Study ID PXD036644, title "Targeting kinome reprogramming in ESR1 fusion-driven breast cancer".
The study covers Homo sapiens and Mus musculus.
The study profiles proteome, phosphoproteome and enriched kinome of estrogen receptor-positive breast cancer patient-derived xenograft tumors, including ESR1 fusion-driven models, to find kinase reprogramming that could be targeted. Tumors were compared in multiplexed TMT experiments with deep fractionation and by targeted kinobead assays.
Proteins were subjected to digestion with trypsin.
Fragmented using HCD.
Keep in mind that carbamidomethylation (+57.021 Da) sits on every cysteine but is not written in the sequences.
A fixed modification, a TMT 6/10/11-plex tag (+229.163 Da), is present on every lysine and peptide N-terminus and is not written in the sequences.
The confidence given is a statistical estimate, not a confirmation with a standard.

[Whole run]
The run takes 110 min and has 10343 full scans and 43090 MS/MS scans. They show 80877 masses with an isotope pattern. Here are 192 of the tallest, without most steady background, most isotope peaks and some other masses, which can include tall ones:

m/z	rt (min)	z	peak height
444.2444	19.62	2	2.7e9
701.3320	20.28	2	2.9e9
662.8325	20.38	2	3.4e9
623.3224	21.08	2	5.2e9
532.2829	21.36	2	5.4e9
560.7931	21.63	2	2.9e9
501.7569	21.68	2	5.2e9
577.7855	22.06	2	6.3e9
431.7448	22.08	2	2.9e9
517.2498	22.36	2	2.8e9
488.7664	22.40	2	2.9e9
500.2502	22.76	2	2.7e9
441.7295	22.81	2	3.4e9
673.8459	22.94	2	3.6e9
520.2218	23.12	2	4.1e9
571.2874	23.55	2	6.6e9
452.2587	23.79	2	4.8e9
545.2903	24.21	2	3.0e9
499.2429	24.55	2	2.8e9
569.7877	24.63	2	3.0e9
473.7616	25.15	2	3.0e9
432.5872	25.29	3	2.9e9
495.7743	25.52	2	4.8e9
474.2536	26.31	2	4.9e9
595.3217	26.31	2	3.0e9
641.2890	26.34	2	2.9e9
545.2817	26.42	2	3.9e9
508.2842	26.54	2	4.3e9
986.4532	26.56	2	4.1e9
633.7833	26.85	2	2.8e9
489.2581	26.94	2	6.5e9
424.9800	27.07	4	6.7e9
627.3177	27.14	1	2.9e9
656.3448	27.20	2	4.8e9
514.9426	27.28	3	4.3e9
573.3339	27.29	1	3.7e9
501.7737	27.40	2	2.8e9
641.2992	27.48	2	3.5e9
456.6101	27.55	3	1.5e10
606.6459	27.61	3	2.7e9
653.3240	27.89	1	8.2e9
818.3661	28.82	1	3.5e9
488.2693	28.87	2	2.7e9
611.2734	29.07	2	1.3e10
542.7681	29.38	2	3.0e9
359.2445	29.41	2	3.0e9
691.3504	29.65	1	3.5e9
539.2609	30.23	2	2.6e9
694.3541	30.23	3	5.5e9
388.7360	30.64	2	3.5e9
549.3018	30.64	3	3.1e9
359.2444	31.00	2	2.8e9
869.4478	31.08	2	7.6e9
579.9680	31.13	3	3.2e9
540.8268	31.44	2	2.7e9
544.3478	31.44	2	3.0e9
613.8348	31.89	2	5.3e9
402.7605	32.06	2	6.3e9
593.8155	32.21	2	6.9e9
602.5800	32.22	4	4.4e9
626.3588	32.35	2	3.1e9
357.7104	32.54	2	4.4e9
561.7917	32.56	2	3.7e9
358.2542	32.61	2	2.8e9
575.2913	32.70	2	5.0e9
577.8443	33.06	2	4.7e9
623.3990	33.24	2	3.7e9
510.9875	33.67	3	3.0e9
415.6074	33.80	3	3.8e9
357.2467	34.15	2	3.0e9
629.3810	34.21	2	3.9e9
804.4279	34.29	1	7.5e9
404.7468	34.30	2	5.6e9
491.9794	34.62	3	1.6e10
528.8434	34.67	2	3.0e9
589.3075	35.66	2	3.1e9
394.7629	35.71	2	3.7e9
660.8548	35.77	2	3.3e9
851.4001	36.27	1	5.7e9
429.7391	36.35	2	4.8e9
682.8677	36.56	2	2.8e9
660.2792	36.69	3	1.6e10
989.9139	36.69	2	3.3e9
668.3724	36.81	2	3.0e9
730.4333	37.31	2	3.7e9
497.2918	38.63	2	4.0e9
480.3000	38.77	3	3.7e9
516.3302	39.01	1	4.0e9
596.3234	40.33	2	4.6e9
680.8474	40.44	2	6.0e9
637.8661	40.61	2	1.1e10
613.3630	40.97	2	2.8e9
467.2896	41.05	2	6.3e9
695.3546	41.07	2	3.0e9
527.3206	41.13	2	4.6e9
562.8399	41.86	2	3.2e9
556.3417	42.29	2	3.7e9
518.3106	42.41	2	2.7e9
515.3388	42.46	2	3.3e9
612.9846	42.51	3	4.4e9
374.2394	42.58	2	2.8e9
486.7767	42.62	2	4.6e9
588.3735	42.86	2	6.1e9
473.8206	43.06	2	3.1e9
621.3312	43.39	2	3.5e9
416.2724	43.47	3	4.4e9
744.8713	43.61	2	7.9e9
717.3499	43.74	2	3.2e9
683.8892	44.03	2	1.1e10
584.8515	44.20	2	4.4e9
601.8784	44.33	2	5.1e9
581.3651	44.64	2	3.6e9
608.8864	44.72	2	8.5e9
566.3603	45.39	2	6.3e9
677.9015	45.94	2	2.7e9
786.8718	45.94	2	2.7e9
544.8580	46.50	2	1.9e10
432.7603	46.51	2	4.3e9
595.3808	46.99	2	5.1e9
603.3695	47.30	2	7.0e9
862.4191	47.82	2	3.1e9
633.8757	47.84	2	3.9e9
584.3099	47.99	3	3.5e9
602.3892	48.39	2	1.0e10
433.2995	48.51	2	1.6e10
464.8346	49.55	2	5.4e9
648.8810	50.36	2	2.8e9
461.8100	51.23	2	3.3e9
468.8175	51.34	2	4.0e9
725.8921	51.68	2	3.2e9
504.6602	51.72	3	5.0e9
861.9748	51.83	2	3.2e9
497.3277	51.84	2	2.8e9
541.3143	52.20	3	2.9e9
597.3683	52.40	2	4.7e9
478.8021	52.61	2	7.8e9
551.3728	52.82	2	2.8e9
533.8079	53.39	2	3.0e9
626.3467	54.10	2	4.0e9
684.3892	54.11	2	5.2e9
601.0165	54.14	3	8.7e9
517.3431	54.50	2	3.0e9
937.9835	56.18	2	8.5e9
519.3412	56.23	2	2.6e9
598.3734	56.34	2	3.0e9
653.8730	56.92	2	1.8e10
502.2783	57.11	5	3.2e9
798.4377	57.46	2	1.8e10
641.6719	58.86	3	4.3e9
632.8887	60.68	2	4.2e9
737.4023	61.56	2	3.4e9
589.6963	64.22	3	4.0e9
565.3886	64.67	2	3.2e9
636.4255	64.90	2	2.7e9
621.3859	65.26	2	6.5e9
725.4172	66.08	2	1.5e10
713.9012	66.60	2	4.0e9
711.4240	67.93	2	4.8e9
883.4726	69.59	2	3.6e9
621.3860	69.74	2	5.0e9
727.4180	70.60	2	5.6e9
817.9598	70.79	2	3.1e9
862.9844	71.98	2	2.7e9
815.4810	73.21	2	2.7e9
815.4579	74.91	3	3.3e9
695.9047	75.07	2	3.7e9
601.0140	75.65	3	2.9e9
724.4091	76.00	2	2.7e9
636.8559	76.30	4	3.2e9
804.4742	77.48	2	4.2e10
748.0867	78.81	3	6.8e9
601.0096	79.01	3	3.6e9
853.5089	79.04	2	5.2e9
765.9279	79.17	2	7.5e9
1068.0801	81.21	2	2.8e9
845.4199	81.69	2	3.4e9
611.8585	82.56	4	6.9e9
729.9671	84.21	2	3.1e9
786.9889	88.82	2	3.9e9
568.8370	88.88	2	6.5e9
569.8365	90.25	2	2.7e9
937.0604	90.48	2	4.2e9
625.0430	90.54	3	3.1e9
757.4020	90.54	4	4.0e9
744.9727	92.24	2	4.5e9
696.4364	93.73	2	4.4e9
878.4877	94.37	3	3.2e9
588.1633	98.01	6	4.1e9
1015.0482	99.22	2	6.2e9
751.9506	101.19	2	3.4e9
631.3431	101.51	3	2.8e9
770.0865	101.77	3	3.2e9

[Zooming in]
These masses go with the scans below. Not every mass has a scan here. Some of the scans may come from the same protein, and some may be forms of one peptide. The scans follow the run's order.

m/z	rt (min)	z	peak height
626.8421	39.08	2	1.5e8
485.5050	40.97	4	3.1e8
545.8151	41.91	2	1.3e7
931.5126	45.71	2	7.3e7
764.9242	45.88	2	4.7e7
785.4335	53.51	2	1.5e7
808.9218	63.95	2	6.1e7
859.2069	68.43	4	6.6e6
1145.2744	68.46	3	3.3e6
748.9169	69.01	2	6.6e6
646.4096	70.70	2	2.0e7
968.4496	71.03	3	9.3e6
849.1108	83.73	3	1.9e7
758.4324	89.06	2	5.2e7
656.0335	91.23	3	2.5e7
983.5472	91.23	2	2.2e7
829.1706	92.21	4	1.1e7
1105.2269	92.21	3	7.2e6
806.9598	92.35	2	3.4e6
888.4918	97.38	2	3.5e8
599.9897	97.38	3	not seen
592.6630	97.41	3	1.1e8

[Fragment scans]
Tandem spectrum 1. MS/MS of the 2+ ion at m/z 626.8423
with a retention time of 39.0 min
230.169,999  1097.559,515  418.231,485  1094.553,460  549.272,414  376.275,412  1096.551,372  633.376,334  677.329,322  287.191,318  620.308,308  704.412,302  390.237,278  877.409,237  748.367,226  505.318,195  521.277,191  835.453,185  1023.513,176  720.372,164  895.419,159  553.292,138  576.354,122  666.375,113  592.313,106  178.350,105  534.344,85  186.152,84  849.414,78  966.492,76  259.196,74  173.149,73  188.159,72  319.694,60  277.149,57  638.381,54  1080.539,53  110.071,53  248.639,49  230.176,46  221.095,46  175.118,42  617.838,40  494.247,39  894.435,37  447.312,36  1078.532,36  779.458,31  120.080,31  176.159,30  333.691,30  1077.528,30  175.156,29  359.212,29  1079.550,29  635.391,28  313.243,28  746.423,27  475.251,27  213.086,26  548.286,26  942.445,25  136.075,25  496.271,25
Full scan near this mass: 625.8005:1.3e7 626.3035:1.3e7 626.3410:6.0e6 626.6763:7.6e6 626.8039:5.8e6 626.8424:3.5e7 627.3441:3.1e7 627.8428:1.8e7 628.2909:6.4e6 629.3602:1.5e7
Candidates, best first:
  GMMAGAEK, 99%
From: Antiviral innate immune response receptor RIG-I (RIGI, O95786, Homo sapiens)
Marked peaks: tag ion at 230.169, a1 at 259.196, b1 at 287.191, y1 at 376.275, a2 at 390.237, b2 at 418.231, y2 at 505.318, a3 at 521.277, b3 at 549.272, y3 at 576.354, a4 at 592.313, precursor-H2O++ at 617.838, b4 at 620.308, y4 at 633.376, b5 at 677.329, y5 at 704.412, a6 at 720.372, b6 at 748.367, y6 at 835.453, a7 at 849.414, b7 at 877.409, y7 at 966.492

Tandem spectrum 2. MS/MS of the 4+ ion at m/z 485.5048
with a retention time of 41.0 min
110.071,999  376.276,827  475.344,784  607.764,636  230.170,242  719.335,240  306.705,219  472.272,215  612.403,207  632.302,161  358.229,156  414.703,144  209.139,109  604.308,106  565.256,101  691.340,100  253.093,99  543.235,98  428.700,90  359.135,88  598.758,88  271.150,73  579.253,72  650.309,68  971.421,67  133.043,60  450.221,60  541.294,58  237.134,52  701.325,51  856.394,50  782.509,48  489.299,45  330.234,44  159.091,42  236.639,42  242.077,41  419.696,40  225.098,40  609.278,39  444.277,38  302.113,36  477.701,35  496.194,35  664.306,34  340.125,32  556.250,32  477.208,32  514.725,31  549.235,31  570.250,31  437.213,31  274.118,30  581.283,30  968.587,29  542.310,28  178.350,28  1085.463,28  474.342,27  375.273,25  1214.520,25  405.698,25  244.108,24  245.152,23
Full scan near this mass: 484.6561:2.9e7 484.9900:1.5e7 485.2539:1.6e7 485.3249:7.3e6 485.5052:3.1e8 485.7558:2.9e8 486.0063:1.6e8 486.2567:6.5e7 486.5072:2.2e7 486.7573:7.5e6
Candidates, best first:
  QNCSHDWGIHVK, 99%
From: Antiviral innate immune response receptor RIG-I (RIGI, O95786, Homo sapiens)
Marked peaks: imm H at 110.071, imm C(cam) at 133.043, imm W at 159.091, internal HV-CO at 209.139, internal SH at 225.098, tag ion at 230.170, internal HV at 237.134, internal WG at 244.108, internal HD at 253.093, internal DW-CO at 274.118, internal DW at 302.113, y3++ at 306.705, a1 at 330.234, internal SHD at 340.125, b1 at 358.229, internal DWG at 359.135, y1 at 376.276, b5-H2O++ at 419.696, b5++ at 428.700, a2 at 444.277, b2 at 472.272, y2 at 475.344, b6-H2O++ at 477.208, b6-NH3++ at 477.701, internal HDWG at 496.194, y7++ at 542.310, b7-H2O++ at 570.250, b7++ at 579.253, b8-H2O++ at 598.758, a3 at 604.308, b8++ at 607.764, y3 at 612.403, b3 at 632.302, b9++ at 664.306, a4 at 691.340, b4-H2O at 701.325, b4 at 719.335, y5 at 782.509, b5 at 856.394, y6 at 968.587, b6 at 971.421, b8 at 1214.520

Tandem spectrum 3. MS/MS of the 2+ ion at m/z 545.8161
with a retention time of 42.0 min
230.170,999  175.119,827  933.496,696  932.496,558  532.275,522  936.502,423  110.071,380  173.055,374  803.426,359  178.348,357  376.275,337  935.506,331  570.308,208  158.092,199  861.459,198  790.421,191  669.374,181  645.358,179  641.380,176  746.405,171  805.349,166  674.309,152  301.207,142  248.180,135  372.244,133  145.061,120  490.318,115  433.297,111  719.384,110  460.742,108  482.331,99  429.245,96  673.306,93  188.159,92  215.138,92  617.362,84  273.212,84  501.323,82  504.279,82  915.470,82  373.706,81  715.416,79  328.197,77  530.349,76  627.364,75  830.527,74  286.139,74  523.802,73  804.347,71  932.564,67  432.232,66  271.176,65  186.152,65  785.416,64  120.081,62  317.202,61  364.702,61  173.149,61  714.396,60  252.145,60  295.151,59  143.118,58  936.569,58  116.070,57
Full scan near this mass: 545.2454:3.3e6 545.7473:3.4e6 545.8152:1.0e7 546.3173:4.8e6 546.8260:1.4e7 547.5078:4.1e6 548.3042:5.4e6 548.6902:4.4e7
Candidates, best first:
  AACITGLR, 99%
From: ATP-dependent RNA helicase A (DHX9, Q08211, Homo sapiens)
Marked peaks: y1-NH3 at 158.092, y1 at 175.119, tag ion at 230.170, y2-NH3 at 271.176, a1 at 273.212, b1 at 301.207, y3-NH3 at 328.197, b2 at 372.244, y4-NH3 at 429.245, a3 at 504.279, b3 at 532.275, a4 at 617.362, b4 at 645.358, y6 at 719.384, b5 at 746.405, b6-H2O at 785.416, y7 at 790.421, b6 at 803.426

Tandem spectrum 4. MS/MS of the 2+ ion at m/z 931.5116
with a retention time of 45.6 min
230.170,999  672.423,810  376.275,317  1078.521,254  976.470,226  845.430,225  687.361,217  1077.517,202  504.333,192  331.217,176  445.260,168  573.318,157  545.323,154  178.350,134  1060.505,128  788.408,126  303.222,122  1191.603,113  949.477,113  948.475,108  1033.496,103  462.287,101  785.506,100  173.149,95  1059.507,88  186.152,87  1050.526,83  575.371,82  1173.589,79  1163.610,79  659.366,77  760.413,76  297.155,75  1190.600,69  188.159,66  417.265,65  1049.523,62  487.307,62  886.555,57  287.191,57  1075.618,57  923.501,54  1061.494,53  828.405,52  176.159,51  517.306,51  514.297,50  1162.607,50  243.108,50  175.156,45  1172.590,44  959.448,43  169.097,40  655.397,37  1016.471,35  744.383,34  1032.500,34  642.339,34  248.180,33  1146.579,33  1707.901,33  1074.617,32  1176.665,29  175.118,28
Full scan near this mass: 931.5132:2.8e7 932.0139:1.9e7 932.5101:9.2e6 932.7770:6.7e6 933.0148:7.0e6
Candidates, best first:
  TNQNTGMTLPAQK, 99%
From: Antiviral innate immune response receptor RIG-I (RIGI, O95786, Homo sapiens)
Marked peaks: internal PA at 169.097, tag ion at 230.170, internal NQ at 243.108, internal PAQ at 297.155, a1 at 303.222, b1 at 331.217, y1 at 376.275, a2 at 417.265, b2 at 445.260, y2-NH3 at 487.307, y2 at 504.333, a3 at 545.323, b3 at 573.318, y3 at 575.371, y4-NH3 at 655.397, a4 at 659.366, y4 at 672.423, b4 at 687.361, a5 at 760.413, y5 at 785.506, b5 at 788.408, b6-NH3 at 828.405, b6 at 845.430, y6 at 886.555, a7 at 948.475, a7 iso1 at 949.477, b7-NH3 at 959.448, b7 at 976.470, a8 at 1049.523, b8-H2O at 1059.507, y8 at 1074.617, b8 at 1077.517, b8 iso1 at 1078.521, a9 at 1162.607, b9-H2O at 1172.590, b9 at 1190.600

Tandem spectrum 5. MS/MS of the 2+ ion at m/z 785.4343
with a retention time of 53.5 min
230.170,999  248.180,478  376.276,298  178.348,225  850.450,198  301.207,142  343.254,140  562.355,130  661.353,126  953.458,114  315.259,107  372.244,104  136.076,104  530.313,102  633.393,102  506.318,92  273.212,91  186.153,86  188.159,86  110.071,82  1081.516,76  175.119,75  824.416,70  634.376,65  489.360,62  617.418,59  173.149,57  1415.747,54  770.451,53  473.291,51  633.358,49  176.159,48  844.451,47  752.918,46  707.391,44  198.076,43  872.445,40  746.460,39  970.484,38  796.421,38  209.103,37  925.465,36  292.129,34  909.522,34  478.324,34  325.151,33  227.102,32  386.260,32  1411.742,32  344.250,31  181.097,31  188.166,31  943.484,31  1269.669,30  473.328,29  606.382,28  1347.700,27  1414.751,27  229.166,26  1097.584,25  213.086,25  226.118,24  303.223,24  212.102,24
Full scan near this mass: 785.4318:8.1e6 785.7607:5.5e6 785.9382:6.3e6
Candidates, best first:
  AATGMYEQLK, 99%
From: 26S proteasome non-ATPase regulatory subunit 8 (PSMD8, P48556, Homo sapiens)
Marked peaks: imm Y at 136.076, tag ion at 230.170, a1 at 273.212, b1 at 301.207, a2 at 344.250, b2 at 372.244, y1 at 376.276, b3 at 473.291, y2 at 489.360, b4 at 530.313, y3 at 617.418, a5 at 633.358, b5 at 661.353, y4 at 746.460, a6 at 796.421, b6 at 824.416, y5 at 909.522, a7 at 925.465, b7 at 953.458, b8 at 1081.516, y7 at 1097.584, y9 at 1269.669

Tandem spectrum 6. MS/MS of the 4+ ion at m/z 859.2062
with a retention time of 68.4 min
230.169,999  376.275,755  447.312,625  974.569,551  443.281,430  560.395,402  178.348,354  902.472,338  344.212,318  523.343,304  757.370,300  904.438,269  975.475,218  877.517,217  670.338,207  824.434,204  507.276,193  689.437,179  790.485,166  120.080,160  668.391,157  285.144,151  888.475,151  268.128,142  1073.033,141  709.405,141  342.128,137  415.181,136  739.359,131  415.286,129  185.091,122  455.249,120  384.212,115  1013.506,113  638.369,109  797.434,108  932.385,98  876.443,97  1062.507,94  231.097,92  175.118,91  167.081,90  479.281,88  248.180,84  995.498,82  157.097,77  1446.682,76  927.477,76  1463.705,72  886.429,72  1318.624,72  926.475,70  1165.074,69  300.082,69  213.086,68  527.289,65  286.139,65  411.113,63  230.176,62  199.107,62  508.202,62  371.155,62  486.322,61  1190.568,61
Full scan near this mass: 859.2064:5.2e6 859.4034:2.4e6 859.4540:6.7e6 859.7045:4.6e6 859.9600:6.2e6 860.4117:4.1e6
Candidates, best first:
  NYYSFASQQQKPEDTTIPSTELAK, 99%
From: 26S proteasome non-ATPase regulatory subunit 8 (PSMD8, P48556, Homo sapiens)
Marked peaks: imm F at 120.080, internal PS-CO at 157.097, internal PS-H2O at 167.081, internal PS at 185.091, internal TE-H2O at 213.086, tag ion at 230.169, internal TE at 231.097, internal PST-H2O at 268.128, internal PST at 286.139, internal PED at 342.128, b1 at 344.212, y1 at 376.275, internal PSTE at 415.181, y2 at 447.312, a2 at 479.281, internal QK at 486.322, b2 at 507.276, y3 at 560.395, b3 at 670.338, y4 at 689.437, b4-H2O at 739.359, b4 at 757.370, y5 at 790.485, a5 at 876.443, y6 at 877.517, b5-H2O at 886.429, b11++ at 902.472, b5 at 904.438, y7 at 974.569, b6 at 975.475, b7 at 1062.507, b14++ at 1073.033, b16-H2O++ at 1165.074, b8 at 1190.568, b9 at 1318.624, b10 at 1446.682

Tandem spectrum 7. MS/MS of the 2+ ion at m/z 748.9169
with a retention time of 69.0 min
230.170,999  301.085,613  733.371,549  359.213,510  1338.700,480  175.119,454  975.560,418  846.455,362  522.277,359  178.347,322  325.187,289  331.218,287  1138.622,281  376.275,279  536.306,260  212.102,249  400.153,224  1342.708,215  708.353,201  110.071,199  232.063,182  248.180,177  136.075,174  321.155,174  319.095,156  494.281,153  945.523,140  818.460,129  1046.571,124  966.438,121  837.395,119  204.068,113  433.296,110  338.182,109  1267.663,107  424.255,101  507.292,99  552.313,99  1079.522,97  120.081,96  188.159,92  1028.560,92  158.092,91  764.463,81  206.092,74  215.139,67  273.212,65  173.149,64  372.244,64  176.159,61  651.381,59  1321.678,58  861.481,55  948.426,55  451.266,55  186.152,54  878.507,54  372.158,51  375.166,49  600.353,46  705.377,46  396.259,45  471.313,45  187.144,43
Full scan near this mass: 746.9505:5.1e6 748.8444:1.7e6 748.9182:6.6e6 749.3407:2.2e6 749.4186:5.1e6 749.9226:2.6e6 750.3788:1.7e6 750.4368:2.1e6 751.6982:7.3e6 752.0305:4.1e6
Candidates, best first:
  EYPNLVTIYR, 99%
From: Sp110 nuclear body protein (SP110, Q9HB58, Homo sapiens)
Marked peaks: imm Y at 136.075, y1-NH3 at 158.092, y1 at 175.119, internal TI-CO at 187.144, internal PN at 212.102, internal TI at 215.139, tag ion at 230.170, y2-NH3 at 321.155, internal PNL at 325.187, a1 at 331.218, y2 at 338.182, b1 at 359.213, internal YPN at 375.166, internal PNLV at 424.255, y3 at 451.266, a2 at 494.281, b2 at 522.277, y4 at 552.313, y5 at 651.381, a4 at 705.377, b4 at 733.371, y6 at 764.463, a5 at 818.460, b5 at 846.455, y7-NH3 at 861.481, y7 at 878.507, b6 at 945.523, y8 at 975.560, b7-H2O at 1028.560, b7 at 1046.571, y9 at 1138.622

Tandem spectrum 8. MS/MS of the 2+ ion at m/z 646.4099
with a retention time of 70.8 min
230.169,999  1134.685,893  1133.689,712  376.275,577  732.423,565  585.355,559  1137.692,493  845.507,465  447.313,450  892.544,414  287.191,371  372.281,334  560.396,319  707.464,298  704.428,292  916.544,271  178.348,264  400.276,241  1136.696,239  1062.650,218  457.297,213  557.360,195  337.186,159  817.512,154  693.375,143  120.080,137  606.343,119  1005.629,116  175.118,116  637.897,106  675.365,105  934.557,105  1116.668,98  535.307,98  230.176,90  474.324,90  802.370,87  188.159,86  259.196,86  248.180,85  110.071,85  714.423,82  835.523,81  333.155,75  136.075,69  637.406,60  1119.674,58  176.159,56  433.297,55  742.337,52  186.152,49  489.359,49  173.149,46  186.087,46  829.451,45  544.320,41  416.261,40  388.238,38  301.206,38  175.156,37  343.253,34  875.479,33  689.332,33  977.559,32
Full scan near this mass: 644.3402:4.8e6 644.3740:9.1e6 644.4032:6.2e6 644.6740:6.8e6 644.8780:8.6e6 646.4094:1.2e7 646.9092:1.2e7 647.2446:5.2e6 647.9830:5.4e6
Candidates, best first:
  GIGQFLAK, 99%
From: ATP-dependent RNA helicase A (DHX9, Q08211, Homo sapiens)
Marked peaks: imm F at 120.080, internal GQ at 186.087, tag ion at 230.169, a1 at 259.196, b1 at 287.191, internal GQF at 333.155, a2 at 372.281, y1 at 376.275, b2 at 400.276, y2 at 447.313, b3 at 457.297, a4 at 557.360, y3 at 560.396, b4 at 585.355, precursor-H2O++ at 637.406, precursor-NH3++ at 637.897, a5 at 704.428, y4 at 707.464, b5 at 732.423, a6 at 817.512, y5 at 835.523, b6 at 845.507, y6 at 892.544, b7 at 916.544, y7 at 1005.629

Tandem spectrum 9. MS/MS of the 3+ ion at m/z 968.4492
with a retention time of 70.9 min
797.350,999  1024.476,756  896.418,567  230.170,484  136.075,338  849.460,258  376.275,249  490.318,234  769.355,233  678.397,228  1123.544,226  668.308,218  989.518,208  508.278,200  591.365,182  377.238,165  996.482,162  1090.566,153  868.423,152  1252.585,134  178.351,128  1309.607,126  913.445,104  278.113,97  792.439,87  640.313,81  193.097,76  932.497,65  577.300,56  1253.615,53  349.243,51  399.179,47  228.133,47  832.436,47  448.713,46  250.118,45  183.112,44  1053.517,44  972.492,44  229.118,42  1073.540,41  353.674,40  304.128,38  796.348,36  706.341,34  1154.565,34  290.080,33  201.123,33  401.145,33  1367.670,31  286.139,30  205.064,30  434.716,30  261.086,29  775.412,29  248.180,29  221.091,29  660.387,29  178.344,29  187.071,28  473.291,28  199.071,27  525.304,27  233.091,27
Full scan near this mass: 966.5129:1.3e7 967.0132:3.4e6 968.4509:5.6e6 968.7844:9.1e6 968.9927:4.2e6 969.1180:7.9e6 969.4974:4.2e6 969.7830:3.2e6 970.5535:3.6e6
Candidates, best first:
  FMCEVQVEGYNYTGM(+15.99)GNSTNK, 99%
From: ATP-dependent RNA helicase A (DHX9, Q08211, Homo sapiens)
Marked peaks: imm Y at 136.075, internal EG at 187.071, internal GY-CO at 193.097, internal EV-CO at 201.123, internal GM(+15.99) at 205.064, internal GY at 221.091, internal VQ at 228.133, internal EV at 229.118, tag ion at 230.170, internal YN-CO at 250.118, internal YN at 278.113, internal VEG at 286.139, internal CE at 290.080, a1 at 349.243, y1 at 376.275, b1 at 377.238, y2-NH3 at 473.291, y2 at 490.318, b2 at 508.278, y3 at 591.365, a3 at 640.313, y4-H2O at 660.387, b3 at 668.308, y4 at 678.397, a4 at 769.355, y5-NH3 at 775.412, y5 at 792.439, b4 at 797.350, y6-NH3 at 832.436, y6 at 849.460, a5 at 868.423, b5 at 896.418, y7-CH4SO at 932.497, y8-CH4SO at 989.518, a6 at 996.482, b6 at 1024.476, y8 at 1053.517, y9-CH4SO at 1090.566, b7 at 1123.544, y9 at 1154.565, b8 at 1252.585, b9 at 1309.607, y11-CH4SO at 1367.670

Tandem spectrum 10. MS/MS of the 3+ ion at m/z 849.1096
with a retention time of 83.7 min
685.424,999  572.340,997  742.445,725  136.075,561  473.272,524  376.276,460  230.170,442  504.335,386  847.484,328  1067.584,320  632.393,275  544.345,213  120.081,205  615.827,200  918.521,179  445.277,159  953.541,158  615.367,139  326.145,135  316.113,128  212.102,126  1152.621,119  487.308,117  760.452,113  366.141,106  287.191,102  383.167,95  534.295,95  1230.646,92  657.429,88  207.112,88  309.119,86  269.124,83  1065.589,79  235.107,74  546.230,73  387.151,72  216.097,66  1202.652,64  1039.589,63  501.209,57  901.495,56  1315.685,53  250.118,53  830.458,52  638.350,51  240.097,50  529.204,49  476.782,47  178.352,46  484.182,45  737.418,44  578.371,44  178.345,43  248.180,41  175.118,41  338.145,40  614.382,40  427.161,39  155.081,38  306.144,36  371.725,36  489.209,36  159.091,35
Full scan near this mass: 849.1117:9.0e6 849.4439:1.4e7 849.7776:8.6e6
Candidates, best first:
  GWVLGPNNYYSFASQQQK, 99%
From: 26S proteasome non-ATPase regulatory subunit 8 (PSMD8, P48556, Homo sapiens)
Marked peaks: imm F at 120.081, imm Y at 136.075, internal GP at 155.081, imm W at 159.091, internal SF-CO at 207.112, internal PN at 212.102, internal SQ at 216.097, tag ion at 230.170, internal SF at 235.107, internal GPN at 269.124, b1 at 287.191, internal SFA at 306.144, internal PNN at 326.145, y1 at 376.276, internal GPNN at 383.167, a2 at 445.277, b2 at 473.272, y2-NH3 at 487.308, internal PNNY at 489.209, y2 at 504.335, a3 at 544.345, b3 at 572.340, y3-H2O at 614.382, y3-NH3 at 615.367, y3 at 632.393, a4 at 657.429, b4 at 685.424, b5 at 742.445, y4 at 760.452, y5-NH3 at 830.458, y5 at 847.484, y6-NH3 at 901.495, y6 at 918.521, b7 at 953.541, a8 at 1039.589, y7 at 1065.589, b8 at 1067.584, y8 at 1152.621, a9 at 1202.652, b9 at 1230.646, y9 at 1315.685

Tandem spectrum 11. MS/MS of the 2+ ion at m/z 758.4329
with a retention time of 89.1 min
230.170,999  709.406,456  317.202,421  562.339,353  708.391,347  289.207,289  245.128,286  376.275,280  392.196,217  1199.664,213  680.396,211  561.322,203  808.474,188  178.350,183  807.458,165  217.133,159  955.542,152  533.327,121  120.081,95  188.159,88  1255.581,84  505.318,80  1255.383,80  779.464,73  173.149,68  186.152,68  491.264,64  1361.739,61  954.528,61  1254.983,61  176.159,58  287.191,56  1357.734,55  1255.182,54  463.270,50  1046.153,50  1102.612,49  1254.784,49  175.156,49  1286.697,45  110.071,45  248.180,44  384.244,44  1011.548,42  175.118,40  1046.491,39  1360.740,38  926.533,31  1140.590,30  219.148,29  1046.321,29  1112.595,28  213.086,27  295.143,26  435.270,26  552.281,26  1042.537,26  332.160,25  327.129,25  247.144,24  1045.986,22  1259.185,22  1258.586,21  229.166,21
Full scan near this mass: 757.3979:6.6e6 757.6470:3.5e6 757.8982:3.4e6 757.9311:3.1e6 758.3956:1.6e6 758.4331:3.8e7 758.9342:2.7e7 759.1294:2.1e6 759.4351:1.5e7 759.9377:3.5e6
Candidates, best first:
  SPFFVFGEK, 99%
From: ATP-dependent RNA helicase A (DHX9, Q08211, Homo sapiens)
Marked peaks: imm F at 120.081, internal PF-CO at 217.133, internal FV-CO at 219.148, tag ion at 230.170, internal PF at 245.128, internal FV at 247.144, a1 at 289.207, internal FF at 295.143, b1 at 317.202, y1 at 376.275, internal PFF at 392.196, internal PFFV at 491.264, y2 at 505.318, a3 at 533.327, b3 at 561.322, y3 at 562.339, a4 at 680.396, b4 at 708.391, y4 at 709.406, a5 at 779.464, b5 at 807.458, y5 at 808.474, a6 at 926.533, b6 at 954.528, y6 at 955.542, b7 at 1011.548, y7 at 1102.612, a8 at 1112.595, b8 at 1140.590, y8 at 1199.664

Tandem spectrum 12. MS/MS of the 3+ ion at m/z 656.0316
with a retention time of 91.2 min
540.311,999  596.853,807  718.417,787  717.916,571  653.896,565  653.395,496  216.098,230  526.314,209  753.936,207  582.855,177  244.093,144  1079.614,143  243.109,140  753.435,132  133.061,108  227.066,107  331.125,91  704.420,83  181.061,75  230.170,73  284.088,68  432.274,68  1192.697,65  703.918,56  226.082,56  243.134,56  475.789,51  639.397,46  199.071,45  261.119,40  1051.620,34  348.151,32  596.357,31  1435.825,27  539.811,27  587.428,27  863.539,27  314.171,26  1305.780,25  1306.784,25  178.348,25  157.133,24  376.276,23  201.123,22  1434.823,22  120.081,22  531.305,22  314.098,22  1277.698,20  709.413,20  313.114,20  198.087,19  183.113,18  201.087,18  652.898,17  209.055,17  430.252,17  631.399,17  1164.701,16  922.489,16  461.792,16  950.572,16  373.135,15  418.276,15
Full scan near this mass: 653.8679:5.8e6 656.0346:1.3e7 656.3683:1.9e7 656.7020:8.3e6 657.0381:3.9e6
Candidates, best first:
  KFESEILEAISQN, 99%
From: ATP-dependent RNA helicase A (DHX9, Q08211, Homo sapiens)
Marked peaks: imm F at 120.081, y1 at 133.061, internal IS-H2O at 183.113, internal SQ-H2O at 198.087, internal EA at 201.087, internal IS at 201.123, internal SQ at 216.098, tag ion at 230.170, y2-H2O at 243.109, internal EI at 243.134, y2-NH3 at 244.093, y2 at 261.119, internal LEA at 314.171, y3-NH3 at 331.125, y3 at 348.151, b3++ at 432.274, b4++ at 475.789, b5-H2O++ at 531.305, b5++ at 540.311, b1 at 587.428, b6++ at 596.853, b7++ at 653.395, b7++ iso1 at 653.896, b8++ at 717.916, b8++ iso1 at 718.417, b9++ at 753.435, b9++ iso1 at 753.936, b3 at 863.539, b4 at 950.572, a5 at 1051.620, b5 at 1079.614, a6 at 1164.701, b6 at 1192.697, b7 at 1305.780, b7 iso1 at 1306.784, b8 at 1434.823, b8 iso1 at 1435.825

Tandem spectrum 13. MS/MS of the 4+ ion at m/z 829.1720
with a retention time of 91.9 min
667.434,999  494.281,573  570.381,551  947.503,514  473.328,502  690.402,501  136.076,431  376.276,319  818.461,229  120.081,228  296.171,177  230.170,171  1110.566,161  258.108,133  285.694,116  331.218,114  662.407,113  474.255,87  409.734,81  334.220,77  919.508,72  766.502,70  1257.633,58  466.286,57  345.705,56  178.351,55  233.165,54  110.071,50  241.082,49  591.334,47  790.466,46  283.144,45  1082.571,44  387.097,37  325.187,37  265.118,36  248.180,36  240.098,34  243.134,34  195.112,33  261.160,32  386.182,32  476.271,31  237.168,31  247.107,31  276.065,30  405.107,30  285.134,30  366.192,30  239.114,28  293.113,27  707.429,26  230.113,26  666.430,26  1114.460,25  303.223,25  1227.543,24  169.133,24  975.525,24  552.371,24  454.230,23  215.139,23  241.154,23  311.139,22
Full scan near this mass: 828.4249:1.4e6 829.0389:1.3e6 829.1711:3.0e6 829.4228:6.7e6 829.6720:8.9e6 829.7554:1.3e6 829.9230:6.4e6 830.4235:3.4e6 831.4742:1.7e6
Candidates, best first:
  TYPVQEYFLEDCIQM(+15.99)THFVPPPK, 99%
From: ATP-dependent RNA helicase A (DHX9, Q08211, Homo sapiens)
Marked peaks: imm H at 110.071, imm F at 120.081, imm Y at 136.076, internal PP at 195.112, internal LE-CO at 215.139, internal QE-CO at 230.113, tag ion at 230.170, internal FL-CO at 233.165, y2++ at 237.168, internal TH at 239.114, internal QE-H2O at 240.098, internal LE at 243.134, internal QE at 258.108, internal FL at 261.160, internal EY-CO at 265.118, internal DC at 276.065, internal YF-CO at 283.144, internal HF at 285.134, y3++ at 285.694, internal EY at 293.113, a1 at 303.223, internal YF at 311.139, internal PVQ at 325.187, b1 at 331.218, y4++ at 334.220, y1 at 376.276, internal THF at 386.182, internal EDC-H2O at 387.097, internal EDC at 405.107, internal PVQE at 454.230, a2 at 466.286, y2 at 473.328, b2 at 494.281, y3-H2O at 552.371, y3 at 570.381, b3 at 591.334, a4 at 662.407, y4 at 667.434, b4 at 690.402, y5 at 766.502, a5 at 790.466, b5 at 818.461, a6 at 919.508, b6 at 947.503, a7 at 1082.571, b7 at 1110.566, b8 at 1257.633

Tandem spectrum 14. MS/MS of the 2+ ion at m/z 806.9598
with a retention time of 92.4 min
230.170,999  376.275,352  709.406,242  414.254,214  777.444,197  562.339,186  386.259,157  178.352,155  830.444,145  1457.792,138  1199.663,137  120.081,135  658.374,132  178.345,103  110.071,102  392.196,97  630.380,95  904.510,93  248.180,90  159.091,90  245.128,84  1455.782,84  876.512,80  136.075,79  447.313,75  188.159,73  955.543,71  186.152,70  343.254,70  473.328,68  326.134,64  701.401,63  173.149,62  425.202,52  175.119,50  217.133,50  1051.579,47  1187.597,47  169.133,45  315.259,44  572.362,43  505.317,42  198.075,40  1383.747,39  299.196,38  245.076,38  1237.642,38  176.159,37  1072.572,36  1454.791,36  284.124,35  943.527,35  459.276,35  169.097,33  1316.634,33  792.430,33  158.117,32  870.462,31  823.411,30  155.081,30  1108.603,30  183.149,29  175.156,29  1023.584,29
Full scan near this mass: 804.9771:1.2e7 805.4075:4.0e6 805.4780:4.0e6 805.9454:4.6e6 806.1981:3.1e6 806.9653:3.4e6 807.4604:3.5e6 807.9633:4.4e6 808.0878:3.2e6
Against scan 11, the neutral mass is about 97.05 Da heavier. Shared peaks include that scan's y1, y2, y3, y4, y6 and y8. Moved by the same mass: scan 11's b1 to 414.254 (b2 here), b3 to 658.374 (b4 here), b5 to 904.510 (b6 here), b6 to 1051.579 (b7 here), b7 to 1108.603 (b8 here).
Candidates, best first:
  PSPFFVFGEK, 99%
From: ATP-dependent RNA helicase A (DHX9, Q08211, Homo sapiens)
Marked peaks: imm F at 120.081, tag ion at 230.170, y1 at 376.275, a2 at 386.259, internal PFF at 392.196, b2 at 414.254, y2 at 505.317, y3 at 562.339, a4 at 630.380, b4 at 658.374, y4 at 709.406, a6 at 876.512, b6 at 904.510, y6 at 955.543, a7 at 1023.584, b7 at 1051.579, b8 at 1108.603, y8 at 1199.663, b9 at 1237.642

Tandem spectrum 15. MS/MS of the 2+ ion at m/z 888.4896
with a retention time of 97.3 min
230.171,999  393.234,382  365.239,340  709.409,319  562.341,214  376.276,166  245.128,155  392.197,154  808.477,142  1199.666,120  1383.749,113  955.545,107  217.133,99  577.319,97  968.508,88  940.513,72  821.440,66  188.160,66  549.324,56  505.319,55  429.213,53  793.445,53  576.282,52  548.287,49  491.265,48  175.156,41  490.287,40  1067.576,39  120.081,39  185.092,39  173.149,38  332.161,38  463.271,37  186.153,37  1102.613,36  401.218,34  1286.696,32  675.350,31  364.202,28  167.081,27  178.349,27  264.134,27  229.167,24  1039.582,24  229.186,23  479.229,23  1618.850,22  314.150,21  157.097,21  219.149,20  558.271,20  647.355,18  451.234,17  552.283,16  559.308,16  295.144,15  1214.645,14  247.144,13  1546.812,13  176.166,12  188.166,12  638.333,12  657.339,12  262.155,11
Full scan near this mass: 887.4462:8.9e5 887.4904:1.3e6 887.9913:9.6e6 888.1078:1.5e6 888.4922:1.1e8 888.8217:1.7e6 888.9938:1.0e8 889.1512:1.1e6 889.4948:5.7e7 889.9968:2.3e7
Relative to scan 14, this peptide measures about 163.06 Da heavier. Recurring here: that scan's y1, y2, y3, y4, y6 and y8. Shifted by that mass: scan 14's b2 to 577.319 (b3 here), b4 to 821.440 (b5 here), b6 to 1067.576 (b7 here), b7 to 1214.645 (b8 here).
Candidates, best first:
  YPSPFFVFGEK, 99%
From: ATP-dependent RNA helicase A (DHX9, Q08211, Homo sapiens)
Marked peaks: imm F at 120.081, internal PS-CO at 157.097, internal PS-H2O at 167.081, internal PS at 185.092, internal PF-CO at 217.133, internal FV-CO at 219.149, tag ion at 230.171, internal PF at 245.128, internal FV at 247.144, internal FF at 295.144, internal SPF-H2O at 314.150, internal SPF at 332.161, a1 at 365.239, y1 at 376.276, internal PFF at 392.197, b1 at 393.234, internal PSPF at 429.213, internal FVFG at 451.234, internal SPFF at 479.229, b2 at 490.287, internal PFFV at 491.265, y2 at 505.319, a3 at 549.324, b3-H2O at 559.308, y3 at 562.341, internal PSPFF at 576.282, b3 at 577.319, internal PFFVF at 638.333, internal PSPFFV at 675.350, y4 at 709.409, a5 at 793.445, y5 at 808.477, b5 at 821.440, a6 at 940.513, y6 at 955.545, b6 at 968.508, a7 at 1039.582, b7 at 1067.576, y7 at 1102.613, y8 at 1199.666, b8 at 1214.645, y9 at 1286.696, y10 at 1383.749

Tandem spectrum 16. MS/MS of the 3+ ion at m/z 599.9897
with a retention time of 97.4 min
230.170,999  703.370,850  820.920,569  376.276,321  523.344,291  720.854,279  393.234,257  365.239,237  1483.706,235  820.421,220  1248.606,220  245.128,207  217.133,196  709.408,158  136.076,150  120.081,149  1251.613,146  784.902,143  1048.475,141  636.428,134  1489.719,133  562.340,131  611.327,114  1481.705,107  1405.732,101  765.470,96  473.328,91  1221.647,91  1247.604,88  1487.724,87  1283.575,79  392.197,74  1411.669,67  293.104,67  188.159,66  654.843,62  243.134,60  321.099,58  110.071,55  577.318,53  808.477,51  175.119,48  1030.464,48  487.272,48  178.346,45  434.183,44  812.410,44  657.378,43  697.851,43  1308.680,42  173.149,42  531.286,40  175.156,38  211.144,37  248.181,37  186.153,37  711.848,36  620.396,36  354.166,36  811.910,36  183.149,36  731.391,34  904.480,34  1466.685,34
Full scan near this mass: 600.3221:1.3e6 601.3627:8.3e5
Candidates, best first: unidentified

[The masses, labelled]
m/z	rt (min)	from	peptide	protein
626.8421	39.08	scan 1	GMMAGAEK	RIGI
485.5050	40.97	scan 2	QNCSHDWGIHVK	RIGI
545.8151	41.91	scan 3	AACITGLR	DHX9
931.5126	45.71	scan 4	TNQNTGMTLPAQK	RIGI
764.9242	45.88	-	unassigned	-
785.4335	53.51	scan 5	AATGMYEQLK	PSMD8
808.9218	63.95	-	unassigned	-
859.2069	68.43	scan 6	NYYSFASQQQKPEDTTIPSTELAK	PSMD8
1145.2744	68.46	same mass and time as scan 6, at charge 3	NYYSFASQQQKPEDTTIPSTELAK	PSMD8
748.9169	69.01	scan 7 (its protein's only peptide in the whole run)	EYPNLVTIYR	SP110 (rests on one peptide)
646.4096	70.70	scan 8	GIGQFLAK	DHX9
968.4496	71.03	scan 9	FMCEVQVEGYNYTGM(+15.99)GNSTNK	DHX9
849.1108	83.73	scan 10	GWVLGPNNYYSFASQQQK	PSMD8
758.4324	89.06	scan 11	SPFFVFGEK	DHX9
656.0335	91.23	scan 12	KFESEILEAISQN	DHX9
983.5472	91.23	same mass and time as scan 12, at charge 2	KFESEILEAISQN	DHX9
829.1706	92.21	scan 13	TYPVQEYFLEDCIQM(+15.99)THFVPPPK	DHX9
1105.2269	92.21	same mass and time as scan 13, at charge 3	TYPVQEYFLEDCIQM(+15.99)THFVPPPK	DHX9
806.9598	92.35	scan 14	PSPFFVFGEK	DHX9
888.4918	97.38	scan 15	YPSPFFVFGEK	DHX9
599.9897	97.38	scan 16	unassigned	-
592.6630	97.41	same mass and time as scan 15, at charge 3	YPSPFFVFGEK	DHX9

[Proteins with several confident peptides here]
- Scans 1, 2 and 4: 3 peptides of Antiviral innate immune response receptor RIG-I (RIGI, O95786, Homo sapiens). These scans cover residues 147-154, 667-679 and 867-878 of its 925 residues.
- Scans 3, 8, 9, 11, 12, 13, 14 and 15: 8 peptides of ATP-dependent RNA helicase A (DHX9, Q08211, Homo sapiens). These scans cover residues 34-54, 392-404, 567-589, 812-819, 1038-1048 and 1097-1104 of its 1270 residues.
- Scans 5, 6 and 10: 3 peptides of 26S proteasome non-ATPase regulatory subunit 8 (PSMD8, P48556, Homo sapiens). These scans cover residues 90-99 and 307-337 of its 350 residues.